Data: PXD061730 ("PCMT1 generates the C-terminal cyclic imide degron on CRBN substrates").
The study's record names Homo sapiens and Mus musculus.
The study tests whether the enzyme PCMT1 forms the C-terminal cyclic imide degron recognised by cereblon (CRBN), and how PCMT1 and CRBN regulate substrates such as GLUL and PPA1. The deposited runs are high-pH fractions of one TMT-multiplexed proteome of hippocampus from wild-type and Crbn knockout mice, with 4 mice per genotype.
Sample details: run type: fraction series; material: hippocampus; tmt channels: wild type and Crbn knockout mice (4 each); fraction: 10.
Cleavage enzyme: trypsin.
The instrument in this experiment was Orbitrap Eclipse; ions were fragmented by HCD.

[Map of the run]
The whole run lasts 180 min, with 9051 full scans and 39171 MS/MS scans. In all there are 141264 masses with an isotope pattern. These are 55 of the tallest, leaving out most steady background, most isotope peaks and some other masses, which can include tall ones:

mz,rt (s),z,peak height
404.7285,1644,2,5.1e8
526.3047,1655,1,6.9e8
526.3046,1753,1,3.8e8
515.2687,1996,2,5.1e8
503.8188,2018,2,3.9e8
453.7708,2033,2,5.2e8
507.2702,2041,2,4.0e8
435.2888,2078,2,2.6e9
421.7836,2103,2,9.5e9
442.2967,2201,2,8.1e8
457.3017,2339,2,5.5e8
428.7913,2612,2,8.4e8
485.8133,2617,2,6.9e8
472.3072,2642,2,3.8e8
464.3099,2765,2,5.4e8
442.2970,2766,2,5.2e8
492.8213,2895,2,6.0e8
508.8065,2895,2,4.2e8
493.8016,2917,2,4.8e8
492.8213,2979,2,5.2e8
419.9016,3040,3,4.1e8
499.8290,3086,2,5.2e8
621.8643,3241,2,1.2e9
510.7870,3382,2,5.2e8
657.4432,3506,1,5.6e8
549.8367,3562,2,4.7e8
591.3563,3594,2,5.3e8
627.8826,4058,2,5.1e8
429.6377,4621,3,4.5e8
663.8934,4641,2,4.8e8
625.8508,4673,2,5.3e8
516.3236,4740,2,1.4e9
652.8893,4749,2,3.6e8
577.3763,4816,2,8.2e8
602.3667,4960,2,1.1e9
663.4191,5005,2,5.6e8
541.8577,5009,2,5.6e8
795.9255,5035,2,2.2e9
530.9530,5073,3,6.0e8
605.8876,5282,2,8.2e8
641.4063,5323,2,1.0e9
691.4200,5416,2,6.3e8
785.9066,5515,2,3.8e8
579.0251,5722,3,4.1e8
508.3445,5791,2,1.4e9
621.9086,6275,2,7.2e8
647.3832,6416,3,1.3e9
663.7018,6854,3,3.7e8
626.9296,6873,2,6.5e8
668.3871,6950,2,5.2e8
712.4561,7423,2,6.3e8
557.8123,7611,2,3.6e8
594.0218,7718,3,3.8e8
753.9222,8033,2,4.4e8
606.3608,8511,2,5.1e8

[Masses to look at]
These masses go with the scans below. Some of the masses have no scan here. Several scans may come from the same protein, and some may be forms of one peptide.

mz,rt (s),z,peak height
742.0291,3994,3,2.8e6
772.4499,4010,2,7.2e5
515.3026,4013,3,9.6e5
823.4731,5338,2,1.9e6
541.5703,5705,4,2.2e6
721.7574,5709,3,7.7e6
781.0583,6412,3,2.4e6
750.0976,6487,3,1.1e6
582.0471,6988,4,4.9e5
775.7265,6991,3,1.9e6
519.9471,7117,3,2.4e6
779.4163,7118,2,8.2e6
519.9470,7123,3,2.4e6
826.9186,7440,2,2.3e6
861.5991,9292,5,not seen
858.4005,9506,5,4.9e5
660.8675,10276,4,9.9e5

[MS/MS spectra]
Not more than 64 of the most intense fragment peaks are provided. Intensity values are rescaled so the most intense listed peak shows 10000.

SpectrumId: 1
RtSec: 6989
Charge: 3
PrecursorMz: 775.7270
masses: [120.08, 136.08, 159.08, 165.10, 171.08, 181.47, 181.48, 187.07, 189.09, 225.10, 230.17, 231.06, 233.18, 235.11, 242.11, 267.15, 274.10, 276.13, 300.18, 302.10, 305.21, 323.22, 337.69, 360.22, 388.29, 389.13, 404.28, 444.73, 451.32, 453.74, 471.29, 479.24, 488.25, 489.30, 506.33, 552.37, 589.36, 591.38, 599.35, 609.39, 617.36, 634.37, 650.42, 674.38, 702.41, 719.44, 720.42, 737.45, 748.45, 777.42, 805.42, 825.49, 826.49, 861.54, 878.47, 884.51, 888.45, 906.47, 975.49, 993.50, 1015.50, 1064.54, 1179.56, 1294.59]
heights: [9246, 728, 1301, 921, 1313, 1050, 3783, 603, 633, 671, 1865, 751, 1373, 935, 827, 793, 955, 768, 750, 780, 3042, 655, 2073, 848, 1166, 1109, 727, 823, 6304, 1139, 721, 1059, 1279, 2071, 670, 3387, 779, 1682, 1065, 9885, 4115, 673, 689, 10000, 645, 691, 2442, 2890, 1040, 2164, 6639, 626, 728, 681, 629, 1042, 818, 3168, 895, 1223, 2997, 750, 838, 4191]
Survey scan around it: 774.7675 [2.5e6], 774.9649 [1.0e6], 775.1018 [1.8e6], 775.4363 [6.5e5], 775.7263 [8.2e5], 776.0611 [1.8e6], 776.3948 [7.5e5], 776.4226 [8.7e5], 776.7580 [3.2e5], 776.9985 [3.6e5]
Peptide matches:
* [+304.2071]-PSQGMTSADDFFQGTK[+304.2071] | 99%
Protein: Dihydropyrimidinase-related protein 1 (Crmp1, P97427)
Marked peaks: 120.08 is imm F | 159.08 is int(SA) | 171.08 is int(TS-H2O) | 187.07 is int(AD) | 189.09 is int(TS) | 231.06 is int(DD) | 274.10 is int(SAD) | 276.13 is int(FQ) | 302.10 is int(ADD) | 305.21 is tag ion | 360.22 is y4-H2O^2 | 389.13 is int(SADD) | 451.32 is y1 | 471.29 is b2-H2O | 489.30 is b2 | 552.37 is y2 | 589.36 is a3 | 591.38 is y3-H2O | 599.35 is b3-H2O | 609.39 is y3 | 617.36 is b3 | 674.38 is b4 | 719.44 is y4-H2O | 720.42 is y4-NH3 | 737.45 is y4 | 777.42 is a5 | 805.42 is b5 | 878.47 is a6 | 884.51 is y5 | 888.45 is b6-H2O | 906.47 is b6 | 975.49 is b7-H2O | 993.50 is b7 | 1064.54 is b8 | 1179.56 is b9 | 1294.59 is b10

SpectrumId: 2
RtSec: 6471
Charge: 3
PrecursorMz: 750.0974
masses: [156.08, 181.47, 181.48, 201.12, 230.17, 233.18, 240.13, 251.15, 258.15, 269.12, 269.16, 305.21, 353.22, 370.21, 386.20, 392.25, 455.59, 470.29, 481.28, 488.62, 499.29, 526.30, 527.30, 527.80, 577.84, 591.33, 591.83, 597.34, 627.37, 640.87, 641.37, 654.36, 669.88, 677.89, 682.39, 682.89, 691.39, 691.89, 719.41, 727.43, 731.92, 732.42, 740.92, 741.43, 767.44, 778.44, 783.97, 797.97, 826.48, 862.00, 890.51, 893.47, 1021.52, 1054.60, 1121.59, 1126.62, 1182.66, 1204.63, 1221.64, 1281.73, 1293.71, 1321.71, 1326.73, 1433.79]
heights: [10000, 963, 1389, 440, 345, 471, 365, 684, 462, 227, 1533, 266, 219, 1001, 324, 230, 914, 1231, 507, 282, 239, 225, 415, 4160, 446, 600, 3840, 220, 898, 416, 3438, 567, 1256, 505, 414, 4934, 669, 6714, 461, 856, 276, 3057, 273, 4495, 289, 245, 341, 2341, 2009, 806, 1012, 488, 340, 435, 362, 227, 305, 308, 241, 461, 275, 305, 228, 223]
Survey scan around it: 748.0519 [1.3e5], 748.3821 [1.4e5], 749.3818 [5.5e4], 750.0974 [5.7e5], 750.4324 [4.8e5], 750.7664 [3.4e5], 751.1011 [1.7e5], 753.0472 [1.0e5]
Peptide matches:
* [+304.2071]-SK[+304.2071]DDQVTVIGAGVTLH | 99%
Protein: Transketolase (Tkt, P40142)
Marked peaks: 156.08 is y1 | 201.12 is int(VT) | 240.13 is int(GVT-H2O) | 251.15 is y2-H2O | 258.15 is int(GVT) | 269.16 is y2 | 305.21 is tag ion | 370.21 is y3 | 392.25 is b1 | 470.29 is b3^2 | 526.30 is y5 | 527.80 is b4^2 | 591.83 is b5^2 | 597.34 is y6 | 641.37 is b6^2 | 654.36 is y7 | 682.89 is b7-H2O^2 | 691.89 is b7^2 | 732.42 is b8-H2O^2 | 741.43 is b8^2 | 767.44 is y8 | 797.97 is b9^2 | 826.48 is b10^2 | 862.00 is b11^2 | 890.51 is b12^2 | 1054.60 is b4 | 1182.66 is b5 | 1281.73 is b6

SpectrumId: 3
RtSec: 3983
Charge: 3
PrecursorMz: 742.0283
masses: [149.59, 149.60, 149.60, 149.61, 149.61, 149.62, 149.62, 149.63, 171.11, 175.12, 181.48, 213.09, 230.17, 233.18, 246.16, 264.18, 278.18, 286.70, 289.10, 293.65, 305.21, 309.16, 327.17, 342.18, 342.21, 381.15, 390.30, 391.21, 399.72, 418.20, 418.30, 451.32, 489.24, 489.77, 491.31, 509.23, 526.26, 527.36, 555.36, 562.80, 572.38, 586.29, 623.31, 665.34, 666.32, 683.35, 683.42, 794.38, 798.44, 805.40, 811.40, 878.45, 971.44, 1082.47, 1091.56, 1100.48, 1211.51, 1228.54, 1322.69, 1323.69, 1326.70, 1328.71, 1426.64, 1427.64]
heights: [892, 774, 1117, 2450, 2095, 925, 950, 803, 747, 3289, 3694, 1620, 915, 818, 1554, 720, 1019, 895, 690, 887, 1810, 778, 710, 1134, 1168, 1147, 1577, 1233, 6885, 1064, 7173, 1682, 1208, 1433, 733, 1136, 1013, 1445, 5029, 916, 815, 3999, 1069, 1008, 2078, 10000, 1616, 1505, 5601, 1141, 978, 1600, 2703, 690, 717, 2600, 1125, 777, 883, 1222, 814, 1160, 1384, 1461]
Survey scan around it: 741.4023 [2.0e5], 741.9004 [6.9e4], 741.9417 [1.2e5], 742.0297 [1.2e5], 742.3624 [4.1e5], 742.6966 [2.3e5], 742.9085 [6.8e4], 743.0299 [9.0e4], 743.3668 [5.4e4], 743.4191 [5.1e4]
Peptide matches:
* [+304.2071]-LHQDPTQEC[+57.0215]QPPAAGDR | 99%
Protein: TBC1 domain family member 9B (Tbc1d9b, Q5SVR0)
Marked peaks: 175.12 is y1 | 213.09 is int(DP) | 278.18 is b2^2 | 289.10 is int(C[+57.0215]Q) | 293.65 is y6^2 | 305.21 is tag ion | 309.16 is int(PTQ-H2O) | 327.17 is int(PTQ) | 342.18 is y7^2 | 342.21 is b3^2 | 381.15 is int(HQD) | 390.30 is a1 | 391.21 is b4-NH3^2 | 399.72 is b4^2 | 418.20 is y4 | 418.30 is b1 | 489.24 is y5 | 489.77 is b6-H2O^2 | 509.23 is int(PPAAGD) | 527.36 is a2 | 555.36 is b2 | 562.80 is b7^2 | 586.29 is y6 | 665.34 is y7-H2O | 666.32 is y7-NH3 | 683.35 is y7 | 683.42 is b3 | 794.38 is y8-NH3 | 798.44 is b4 | 811.40 is y8 | 971.44 is y9 | 1082.47 is y10-H2O | 1100.48 is y10 | 1211.51 is y11-NH3 | 1228.54 is y11 | 1426.64 is y13 | 1427.64 is y13 M+1

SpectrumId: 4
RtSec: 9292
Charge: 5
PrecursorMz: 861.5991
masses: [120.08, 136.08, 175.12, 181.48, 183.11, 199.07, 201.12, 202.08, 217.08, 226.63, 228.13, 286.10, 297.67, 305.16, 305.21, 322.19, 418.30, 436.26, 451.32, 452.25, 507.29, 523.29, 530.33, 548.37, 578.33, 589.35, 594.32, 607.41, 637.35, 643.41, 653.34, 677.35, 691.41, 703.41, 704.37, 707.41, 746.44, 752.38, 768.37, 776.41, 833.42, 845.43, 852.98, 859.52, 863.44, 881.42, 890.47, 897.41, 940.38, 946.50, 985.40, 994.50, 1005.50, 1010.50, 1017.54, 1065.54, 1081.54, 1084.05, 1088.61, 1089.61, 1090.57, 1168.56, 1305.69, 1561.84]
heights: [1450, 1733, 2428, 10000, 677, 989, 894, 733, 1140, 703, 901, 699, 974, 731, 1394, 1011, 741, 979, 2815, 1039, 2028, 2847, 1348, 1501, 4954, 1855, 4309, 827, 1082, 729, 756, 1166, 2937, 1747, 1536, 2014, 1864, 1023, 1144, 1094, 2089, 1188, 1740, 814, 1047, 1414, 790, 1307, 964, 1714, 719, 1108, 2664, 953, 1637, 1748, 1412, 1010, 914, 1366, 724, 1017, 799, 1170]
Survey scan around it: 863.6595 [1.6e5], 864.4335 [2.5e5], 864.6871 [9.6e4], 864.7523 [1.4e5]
Peptide matches:
* [+304.2071]-M[+15.9949]AAISESNINLC[+57.0215]GSHC[+57.0215]GVSIGEDGPSQM[+15.9949]ALEDLAMFR | 65%
* [+304.2071]-MAAISESNINLC[+57.0215]GSHC[+57.0215]GVSIGEDGPSQM[+15.9949]ALEDLAM[+15.9949]FR | 15%
* [+304.2071]-M[+15.9949]AAISESNINLC[+57.0215]GSHC[+57.0215]GVSIGEDGPSQMALEDLAM[+15.9949]FR | 10%
Localization is not certain.
Protein: Transketolase (Tkt, P40142)
Marked peaks, taking the likeliest candidate: 120.08 is imm F | 175.12 is y1 | 305.16 is y2-NH3 | 305.21 is tag ion | 322.19 is y2 | 452.25 is b1 | 523.29 is b2 | 530.33 is b3-CH4SO | 594.32 is b3 | 637.35 is y5 | 643.41 is b4-CH4SO | 707.41 is b4 | 752.38 is y6 | 881.42 is y7 | 994.50 is y8 | 1065.54 is y9

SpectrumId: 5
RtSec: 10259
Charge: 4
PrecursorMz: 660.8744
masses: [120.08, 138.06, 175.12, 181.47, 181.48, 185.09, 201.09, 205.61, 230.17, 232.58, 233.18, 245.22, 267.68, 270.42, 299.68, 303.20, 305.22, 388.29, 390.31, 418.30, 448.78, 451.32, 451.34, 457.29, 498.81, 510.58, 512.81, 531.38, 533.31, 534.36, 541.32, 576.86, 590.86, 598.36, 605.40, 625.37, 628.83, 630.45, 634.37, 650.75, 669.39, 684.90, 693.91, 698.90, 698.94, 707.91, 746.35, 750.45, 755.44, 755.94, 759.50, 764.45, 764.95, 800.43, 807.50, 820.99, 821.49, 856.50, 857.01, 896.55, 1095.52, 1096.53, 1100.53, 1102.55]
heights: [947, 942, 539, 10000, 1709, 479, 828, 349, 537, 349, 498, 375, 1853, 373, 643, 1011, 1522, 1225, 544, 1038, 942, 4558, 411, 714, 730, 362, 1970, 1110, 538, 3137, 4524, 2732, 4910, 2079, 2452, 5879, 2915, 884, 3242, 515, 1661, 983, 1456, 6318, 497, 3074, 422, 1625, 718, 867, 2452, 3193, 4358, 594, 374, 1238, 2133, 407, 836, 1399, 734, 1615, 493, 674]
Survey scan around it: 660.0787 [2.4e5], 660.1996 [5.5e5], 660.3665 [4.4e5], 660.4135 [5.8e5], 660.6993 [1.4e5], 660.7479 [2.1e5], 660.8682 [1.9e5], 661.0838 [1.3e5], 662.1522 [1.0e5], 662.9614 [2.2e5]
Peptide matches:
* [+304.2071]-LLVEHQGVSFLLAEMAM[+15.9949]K[+304.2071] | 99%
Protein: Medium-chain specific acyl-CoA dehydrogenase, mitochondrial (Acadm, P45952)
Marked peaks: 120.08 is imm F | 201.09 is int(AE) | 267.68 is y2-CH4SO^2 | 299.68 is y2^2 | 305.22 is tag ion | 390.31 is a1 | 418.30 is b1 | 448.78 is b5^2 | 451.32 is y1 | 512.81 is b6^2 | 531.38 is b2 | 534.36 is y2-CH4SO | 541.32 is b7^2 | 590.86 is b8^2 | 598.36 is y2 | 605.40 is y3-CH4SO | 625.37 is b9-H2O^2 | 630.45 is b3 | 634.37 is b9^2 | 669.39 is y3 | 698.90 is b10-H2O^2 | 707.91 is b10^2 | 755.44 is b11-H2O^2 | 755.94 is b11-NH3^2 | 759.50 is b4 | 764.45 is b11^2 | 764.95 is b11^2 M+1 | 800.43 is y4 | 820.99 is b12^2 | 821.49 is b12^2 M+1 | 856.50 is b13^2 | 857.01 is b13^2 M+1 | 896.55 is b5

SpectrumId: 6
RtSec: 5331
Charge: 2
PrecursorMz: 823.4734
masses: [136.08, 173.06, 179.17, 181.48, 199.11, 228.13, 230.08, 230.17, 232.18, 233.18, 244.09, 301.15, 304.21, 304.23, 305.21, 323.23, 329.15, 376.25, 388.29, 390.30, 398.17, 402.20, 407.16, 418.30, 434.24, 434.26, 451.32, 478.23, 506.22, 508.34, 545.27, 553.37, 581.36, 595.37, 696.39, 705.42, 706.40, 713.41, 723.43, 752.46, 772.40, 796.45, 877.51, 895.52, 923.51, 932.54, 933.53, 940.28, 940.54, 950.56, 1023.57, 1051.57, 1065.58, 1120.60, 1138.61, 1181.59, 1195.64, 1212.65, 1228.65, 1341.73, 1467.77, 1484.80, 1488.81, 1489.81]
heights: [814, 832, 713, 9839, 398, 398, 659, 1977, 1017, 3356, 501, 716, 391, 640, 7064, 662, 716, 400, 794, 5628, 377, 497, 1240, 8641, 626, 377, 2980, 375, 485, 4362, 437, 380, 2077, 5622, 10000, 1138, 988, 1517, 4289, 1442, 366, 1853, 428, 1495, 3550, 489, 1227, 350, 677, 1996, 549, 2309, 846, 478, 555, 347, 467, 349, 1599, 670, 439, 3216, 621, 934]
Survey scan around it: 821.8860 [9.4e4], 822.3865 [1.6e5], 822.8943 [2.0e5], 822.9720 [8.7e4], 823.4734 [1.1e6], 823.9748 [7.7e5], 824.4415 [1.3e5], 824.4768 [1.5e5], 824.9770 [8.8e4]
Peptide matches:
* [+304.2071]-IYDQVQSGK[+304.2071] | 99%
Protein: Peroxisomal acyl-coenzyme A oxidase 1 (Acox1, Q9R0H0)
Marked peaks: 136.08 is imm Y | 228.13 is int(QV) | 244.09 is int(DQ) | 305.21 is tag ion | 390.30 is a1 | 407.16 is int(YDQ) | 418.30 is b1 | 451.32 is y1 | 506.22 is int(YDQV) | 508.34 is y2 | 553.37 is a2 | 581.36 is b2 | 595.37 is y3 | 696.39 is b3 | 705.42 is y4-H2O | 706.40 is y4-NH3 | 723.43 is y4 | 895.52 is a5 | 923.51 is b5 | 932.54 is y6-H2O | 933.53 is y6-NH3 | 950.56 is y6 | 1023.57 is a6 | 1051.57 is b6 | 1065.58 is y7 | 1120.60 is b7-H2O | 1138.61 is b7 | 1195.64 is b8 | 1228.65 is y8

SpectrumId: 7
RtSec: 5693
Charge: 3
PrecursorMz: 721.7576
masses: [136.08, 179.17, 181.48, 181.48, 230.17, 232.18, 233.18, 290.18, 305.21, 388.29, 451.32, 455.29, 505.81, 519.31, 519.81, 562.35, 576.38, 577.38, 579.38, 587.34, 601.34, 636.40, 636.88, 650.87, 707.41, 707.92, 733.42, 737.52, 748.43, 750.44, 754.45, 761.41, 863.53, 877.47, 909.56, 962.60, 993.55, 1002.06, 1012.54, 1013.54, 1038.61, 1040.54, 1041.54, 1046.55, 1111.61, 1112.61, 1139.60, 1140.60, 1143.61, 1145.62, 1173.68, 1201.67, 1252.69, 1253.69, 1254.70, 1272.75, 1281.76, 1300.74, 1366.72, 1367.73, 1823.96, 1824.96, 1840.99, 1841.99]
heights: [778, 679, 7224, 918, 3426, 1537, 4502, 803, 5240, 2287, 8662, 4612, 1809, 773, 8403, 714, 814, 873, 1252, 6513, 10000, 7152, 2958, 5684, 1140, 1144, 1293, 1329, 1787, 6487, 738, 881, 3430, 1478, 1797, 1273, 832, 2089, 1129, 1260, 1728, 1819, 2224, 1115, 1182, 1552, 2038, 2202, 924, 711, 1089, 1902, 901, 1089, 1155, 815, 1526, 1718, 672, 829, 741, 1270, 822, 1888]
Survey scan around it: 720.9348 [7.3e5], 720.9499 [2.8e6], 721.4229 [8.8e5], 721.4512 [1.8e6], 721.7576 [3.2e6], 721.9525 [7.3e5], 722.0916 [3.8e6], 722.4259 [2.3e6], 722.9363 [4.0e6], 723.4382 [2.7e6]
Peptide matches:
* [+304.2071]-K[+304.2071]GDEYVINGQK[+304.2071] | 99%
Protein: Medium-chain specific acyl-CoA dehydrogenase, mitochondrial (Acadm, P45952)
Marked peaks: 136.08 is imm Y | 305.21 is tag ion | 451.32 is y1 | 455.29 is b3^2 | 519.81 is b4^2 | 562.35 is y2-NH3 | 579.38 is y2 | 601.34 is b5^2 | 636.40 is y3 | 650.87 is b6^2 | 707.41 is b7^2 | 707.92 is b7^2 M+1 | 733.42 is y4-NH3 | 737.52 is b1 | 750.44 is y4 | 863.53 is y5 | 909.56 is b3 | 962.60 is y6 | 1038.61 is b4 | 1173.68 is a5 | 1201.67 is b5 | 1254.70 is y8 | 1272.75 is a6 | 1300.74 is b6

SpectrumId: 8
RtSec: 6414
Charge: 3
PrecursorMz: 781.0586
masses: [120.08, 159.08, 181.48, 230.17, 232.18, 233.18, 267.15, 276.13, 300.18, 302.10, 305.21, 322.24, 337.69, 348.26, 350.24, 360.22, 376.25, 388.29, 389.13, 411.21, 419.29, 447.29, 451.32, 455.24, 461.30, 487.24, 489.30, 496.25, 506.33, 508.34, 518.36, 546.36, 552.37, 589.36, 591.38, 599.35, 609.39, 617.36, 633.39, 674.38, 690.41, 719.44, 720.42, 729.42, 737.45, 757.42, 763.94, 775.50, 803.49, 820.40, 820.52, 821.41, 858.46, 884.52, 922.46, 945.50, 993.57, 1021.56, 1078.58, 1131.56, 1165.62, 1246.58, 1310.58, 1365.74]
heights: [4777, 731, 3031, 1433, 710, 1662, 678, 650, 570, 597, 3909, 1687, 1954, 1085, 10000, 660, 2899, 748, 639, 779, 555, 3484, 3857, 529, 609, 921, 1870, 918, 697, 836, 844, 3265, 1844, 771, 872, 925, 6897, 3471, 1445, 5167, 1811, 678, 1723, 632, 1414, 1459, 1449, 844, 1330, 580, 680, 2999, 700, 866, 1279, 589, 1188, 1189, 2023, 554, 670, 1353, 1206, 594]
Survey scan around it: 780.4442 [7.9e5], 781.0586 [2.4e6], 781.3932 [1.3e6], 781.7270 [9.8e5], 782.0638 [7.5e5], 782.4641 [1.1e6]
Against scan 1, this peptide measures about 15.99 Da heavier. The peaks in common include scan 1's b2, b3, b4, y1, y2, y3, y4 and y5. Moved by the same mass: scan 1's b5 to 821.41, b6 to 922.46, b10 to 1310.58.
Peptide matches:
* [+304.2071]-PSQGM[+15.9949]TSADDFFQGTK[+304.2071] | 99%
Protein: Dihydropyrimidinase-related protein 1 (Crmp1, P97427)
Marked peaks: 120.08 is imm F | 302.10 is int(ADD) | 305.21 is tag ion | 360.22 is y4-H2O^2 | 389.13 is int(SADD) | 451.32 is y1 | 461.30 is a2 | 489.30 is b2 | 552.37 is y2 | 589.36 is a3 | 591.38 is y3-H2O | 599.35 is b3-H2O | 609.39 is y3 | 617.36 is b3 | 674.38 is b4 | 719.44 is y4-H2O | 720.42 is y4-NH3 | 737.45 is y4 | 757.42 is b5-CH4SO | 821.41 is b5 | 858.46 is b6-CH4SO | 884.52 is y5 | 922.46 is b6 | 945.50 is b7-CH4SO | 1131.56 is b9-CH4SO | 1246.58 is b10-CH4SO | 1310.58 is b10

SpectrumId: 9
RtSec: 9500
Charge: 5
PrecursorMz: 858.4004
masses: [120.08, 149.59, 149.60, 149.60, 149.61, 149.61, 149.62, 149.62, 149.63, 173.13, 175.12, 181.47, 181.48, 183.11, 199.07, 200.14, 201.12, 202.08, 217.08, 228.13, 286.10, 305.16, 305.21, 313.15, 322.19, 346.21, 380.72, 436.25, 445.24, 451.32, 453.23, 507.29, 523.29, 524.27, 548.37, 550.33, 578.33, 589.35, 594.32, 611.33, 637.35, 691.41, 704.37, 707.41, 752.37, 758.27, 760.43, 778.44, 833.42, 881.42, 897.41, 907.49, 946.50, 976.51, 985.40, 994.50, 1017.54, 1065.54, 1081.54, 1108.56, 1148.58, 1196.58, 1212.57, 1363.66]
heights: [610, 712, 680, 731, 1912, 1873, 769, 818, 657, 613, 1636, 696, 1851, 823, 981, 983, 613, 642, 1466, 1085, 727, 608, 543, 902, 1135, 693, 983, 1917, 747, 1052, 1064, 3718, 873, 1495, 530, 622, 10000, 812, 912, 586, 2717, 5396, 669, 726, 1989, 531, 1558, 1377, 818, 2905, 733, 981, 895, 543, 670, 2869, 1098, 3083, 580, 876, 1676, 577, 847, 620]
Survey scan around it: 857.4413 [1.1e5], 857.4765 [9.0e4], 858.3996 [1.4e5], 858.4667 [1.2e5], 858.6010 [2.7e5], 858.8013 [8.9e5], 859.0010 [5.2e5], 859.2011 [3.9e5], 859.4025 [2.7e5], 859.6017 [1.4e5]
Peptide matches:
* [+304.2071]-MAAISESNINLC[+57.0215]GSHC[+57.0215]GVSIGEDGPSQM[+15.9949]ALEDLAMFR | 90%
Protein: Transketolase (Tkt, P40142)
Marked peaks: 120.08 is imm F | 173.13 is int(IS-CO) | 175.12 is y1 | 183.11 is int(IS-H2O) | 199.07 is int(SE-H2O) | 200.14 is int(NI-CO) | 201.12 is int(IS) | 202.08 is int(SN) | 217.08 is int(SE) | 228.13 is int(NI) | 305.16 is y2-NH3 | 305.21 is tag ion | 313.15 is int(PSQ) | 322.19 is y2 | 436.25 is b1 | 453.23 is y3 | 507.29 is b2 | 524.27 is y4 | 550.33 is a3 | 578.33 is b3 | 637.35 is y5 | 691.41 is b4 | 752.37 is y6 | 760.43 is b5-H2O | 778.44 is b5 | 881.42 is y7 | 907.49 is b6 | 976.51 is b7-H2O | 1065.54 is y9 | 1108.56 is b8 | 1148.58 is y10-CH4SO | 1212.57 is y10 | 1363.66 is y12-CH4SO

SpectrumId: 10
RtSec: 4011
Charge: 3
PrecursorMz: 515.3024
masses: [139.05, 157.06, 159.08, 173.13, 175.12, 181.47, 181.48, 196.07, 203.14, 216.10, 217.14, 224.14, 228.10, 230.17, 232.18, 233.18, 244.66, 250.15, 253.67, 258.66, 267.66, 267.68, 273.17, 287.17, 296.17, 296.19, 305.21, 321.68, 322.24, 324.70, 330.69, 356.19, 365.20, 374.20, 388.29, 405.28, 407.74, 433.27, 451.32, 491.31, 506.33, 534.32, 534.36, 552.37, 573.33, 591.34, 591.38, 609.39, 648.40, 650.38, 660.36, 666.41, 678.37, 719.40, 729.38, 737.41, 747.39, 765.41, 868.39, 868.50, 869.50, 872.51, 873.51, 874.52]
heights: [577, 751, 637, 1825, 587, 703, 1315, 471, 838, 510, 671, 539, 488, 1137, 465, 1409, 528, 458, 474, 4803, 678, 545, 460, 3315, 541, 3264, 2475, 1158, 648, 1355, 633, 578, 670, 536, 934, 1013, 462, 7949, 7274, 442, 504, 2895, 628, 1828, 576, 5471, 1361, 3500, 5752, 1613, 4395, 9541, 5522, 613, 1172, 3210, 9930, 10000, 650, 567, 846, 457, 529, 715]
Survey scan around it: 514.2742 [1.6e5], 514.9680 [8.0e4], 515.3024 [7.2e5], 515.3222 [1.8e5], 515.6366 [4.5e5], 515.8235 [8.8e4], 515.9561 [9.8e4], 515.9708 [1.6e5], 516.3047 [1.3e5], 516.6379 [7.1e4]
Peptide matches:
* [+304.2071]-QTGSSIGGTK[+304.2071] | 99%
Protein: TBC1 domain family member 9B (Tbc1d9b, Q5SVR0)
Marked peaks: 159.08 is int(TG) | 216.10 is int(GGT) | 267.68 is y2-H2O^2 | 296.19 is y3-H2O^2 | 305.21 is tag ion | 324.70 is y4-H2O^2 | 405.28 is a1 | 433.27 is b1 | 451.32 is y1 | 506.33 is a2 | 534.32 is b2 | 534.36 is y2-H2O | 552.37 is y2 | 573.33 is b3-H2O | 591.34 is b3 | 591.38 is y3-H2O | 609.39 is y3 | 648.40 is y4-H2O | 650.38 is a4 | 660.36 is b4-H2O | 666.41 is y4 | 678.37 is b4 | 737.41 is a5 | 747.39 is b5-H2O | 765.41 is b5

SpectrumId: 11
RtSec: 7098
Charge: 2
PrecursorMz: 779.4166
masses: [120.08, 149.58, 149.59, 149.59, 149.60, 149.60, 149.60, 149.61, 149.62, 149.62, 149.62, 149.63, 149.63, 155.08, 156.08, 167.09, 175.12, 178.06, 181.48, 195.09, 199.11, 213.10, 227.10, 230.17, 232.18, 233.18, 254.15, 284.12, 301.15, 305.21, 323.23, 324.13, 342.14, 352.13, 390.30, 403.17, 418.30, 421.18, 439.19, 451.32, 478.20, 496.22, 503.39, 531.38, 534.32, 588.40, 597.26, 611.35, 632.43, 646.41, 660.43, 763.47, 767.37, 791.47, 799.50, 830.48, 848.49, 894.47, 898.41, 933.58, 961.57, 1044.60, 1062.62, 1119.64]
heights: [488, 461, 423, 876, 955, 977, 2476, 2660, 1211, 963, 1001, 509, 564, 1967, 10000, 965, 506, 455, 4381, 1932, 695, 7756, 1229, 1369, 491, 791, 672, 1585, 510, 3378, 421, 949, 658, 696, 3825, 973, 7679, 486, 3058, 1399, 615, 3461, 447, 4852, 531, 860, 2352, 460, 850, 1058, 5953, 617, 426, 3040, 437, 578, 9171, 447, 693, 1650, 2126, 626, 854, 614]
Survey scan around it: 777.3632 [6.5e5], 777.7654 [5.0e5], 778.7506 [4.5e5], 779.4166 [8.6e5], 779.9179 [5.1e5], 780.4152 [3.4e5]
Peptide matches:
* [+304.2071]-ILEMGITGPEGH | 99%
Protein: Dihydropyrimidinase-related protein 1 (Crmp1, P97427)
Marked peaks: 155.08 is int(GP) | 156.08 is y1 | 195.09 is y2-H2O | 199.11 is int(PE-CO) | 213.10 is y2 | 227.10 is int(PE) | 284.12 is int(GPE) | 305.21 is tag ion | 324.13 is y3-H2O | 342.14 is y3 | 390.30 is a1 | 418.30 is b1 | 421.18 is y4-H2O | 439.19 is y4 | 478.20 is y5-H2O | 496.22 is y5 | 503.39 is a2 | 531.38 is b2 | 597.26 is y6 | 632.43 is a3 | 660.43 is b3 | 763.47 is a4 | 767.37 is y8 | 791.47 is b4 | 830.48 is b5-H2O | 848.49 is b5 | 898.41 is y9 | 933.58 is a6 | 961.57 is b6 | 1044.60 is b7-H2O | 1062.62 is b7 | 1119.64 is b8

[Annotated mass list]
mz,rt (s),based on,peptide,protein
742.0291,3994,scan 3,[+304.2071]-LHQDPTQEC[+57.0215]QPPAAGDR,Tbc1d9b
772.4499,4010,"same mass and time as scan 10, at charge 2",[+304.2071]-QTGSSIGGTK[+304.2071],Tbc1d9b
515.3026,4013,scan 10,[+304.2071]-QTGSSIGGTK[+304.2071],Tbc1d9b
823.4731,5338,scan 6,[+304.2071]-IYDQVQSGK[+304.2071],Acox1
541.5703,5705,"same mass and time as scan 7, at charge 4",[+304.2071]-K[+304.2071]GDEYVINGQK[+304.2071],Acadm
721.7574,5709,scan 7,[+304.2071]-K[+304.2071]GDEYVINGQK[+304.2071],Acadm
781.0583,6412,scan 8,[+304.2071]-PSQGM[+15.9949]TSADDFFQGTK[+304.2071],Crmp1
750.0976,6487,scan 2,[+304.2071]-SK[+304.2071]DDQVTVIGAGVTLH,Tkt
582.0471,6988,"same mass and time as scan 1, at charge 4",[+304.2071]-PSQGMTSADDFFQGTK[+304.2071],Crmp1
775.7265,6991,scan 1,[+304.2071]-PSQGMTSADDFFQGTK[+304.2071],Crmp1
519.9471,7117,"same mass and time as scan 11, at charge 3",[+304.2071]-ILEMGITGPEGH,Crmp1
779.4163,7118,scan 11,[+304.2071]-ILEMGITGPEGH,Crmp1
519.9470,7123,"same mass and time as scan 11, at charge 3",[+304.2071]-ILEMGITGPEGH,Crmp1
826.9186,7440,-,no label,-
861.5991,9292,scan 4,[+304.2071]-M[+15.9949]AAISESNINLC[+57.0215]GSHC[+57.0215]GVSIGEDGPSQM[+15.9949]ALEDLAMFR (site uncertain),Tkt
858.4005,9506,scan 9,[+304.2071]-MAAISESNINLC[+57.0215]GSHC[+57.0215]GVSIGEDGPSQM[+15.9949]ALEDLAMFR,Tkt
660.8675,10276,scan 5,[+304.2071]-LLVEHQGVSFLLAEMAM[+15.9949]K[+304.2071],Acadm

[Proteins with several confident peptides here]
- Scans 1, 8 and 11: 2 peptides of Dihydropyrimidinase-related protein 1 (Crmp1, P97427). These scans cover residues 79-94 and 212-223 of its 572 residues.
- Scans 2, 4 and 9: 2 peptides of Transketolase (Tkt, P40142). These scans cover residues 402-438 and 498-513 of its 623 residues.
- Scans 3 and 10: 2 peptides of TBC1 domain family member 9B (Tbc1d9b, Q5SVR0). These scans cover residues 401-410 and 1102-1118 of its 1263 residues.
- Scans 5 and 7: 2 peptides of Medium-chain specific acyl-CoA dehydrogenase, mitochondrial (Acadm, P45952). These scans cover residues 179-189 and 312-329 of its 421 residues.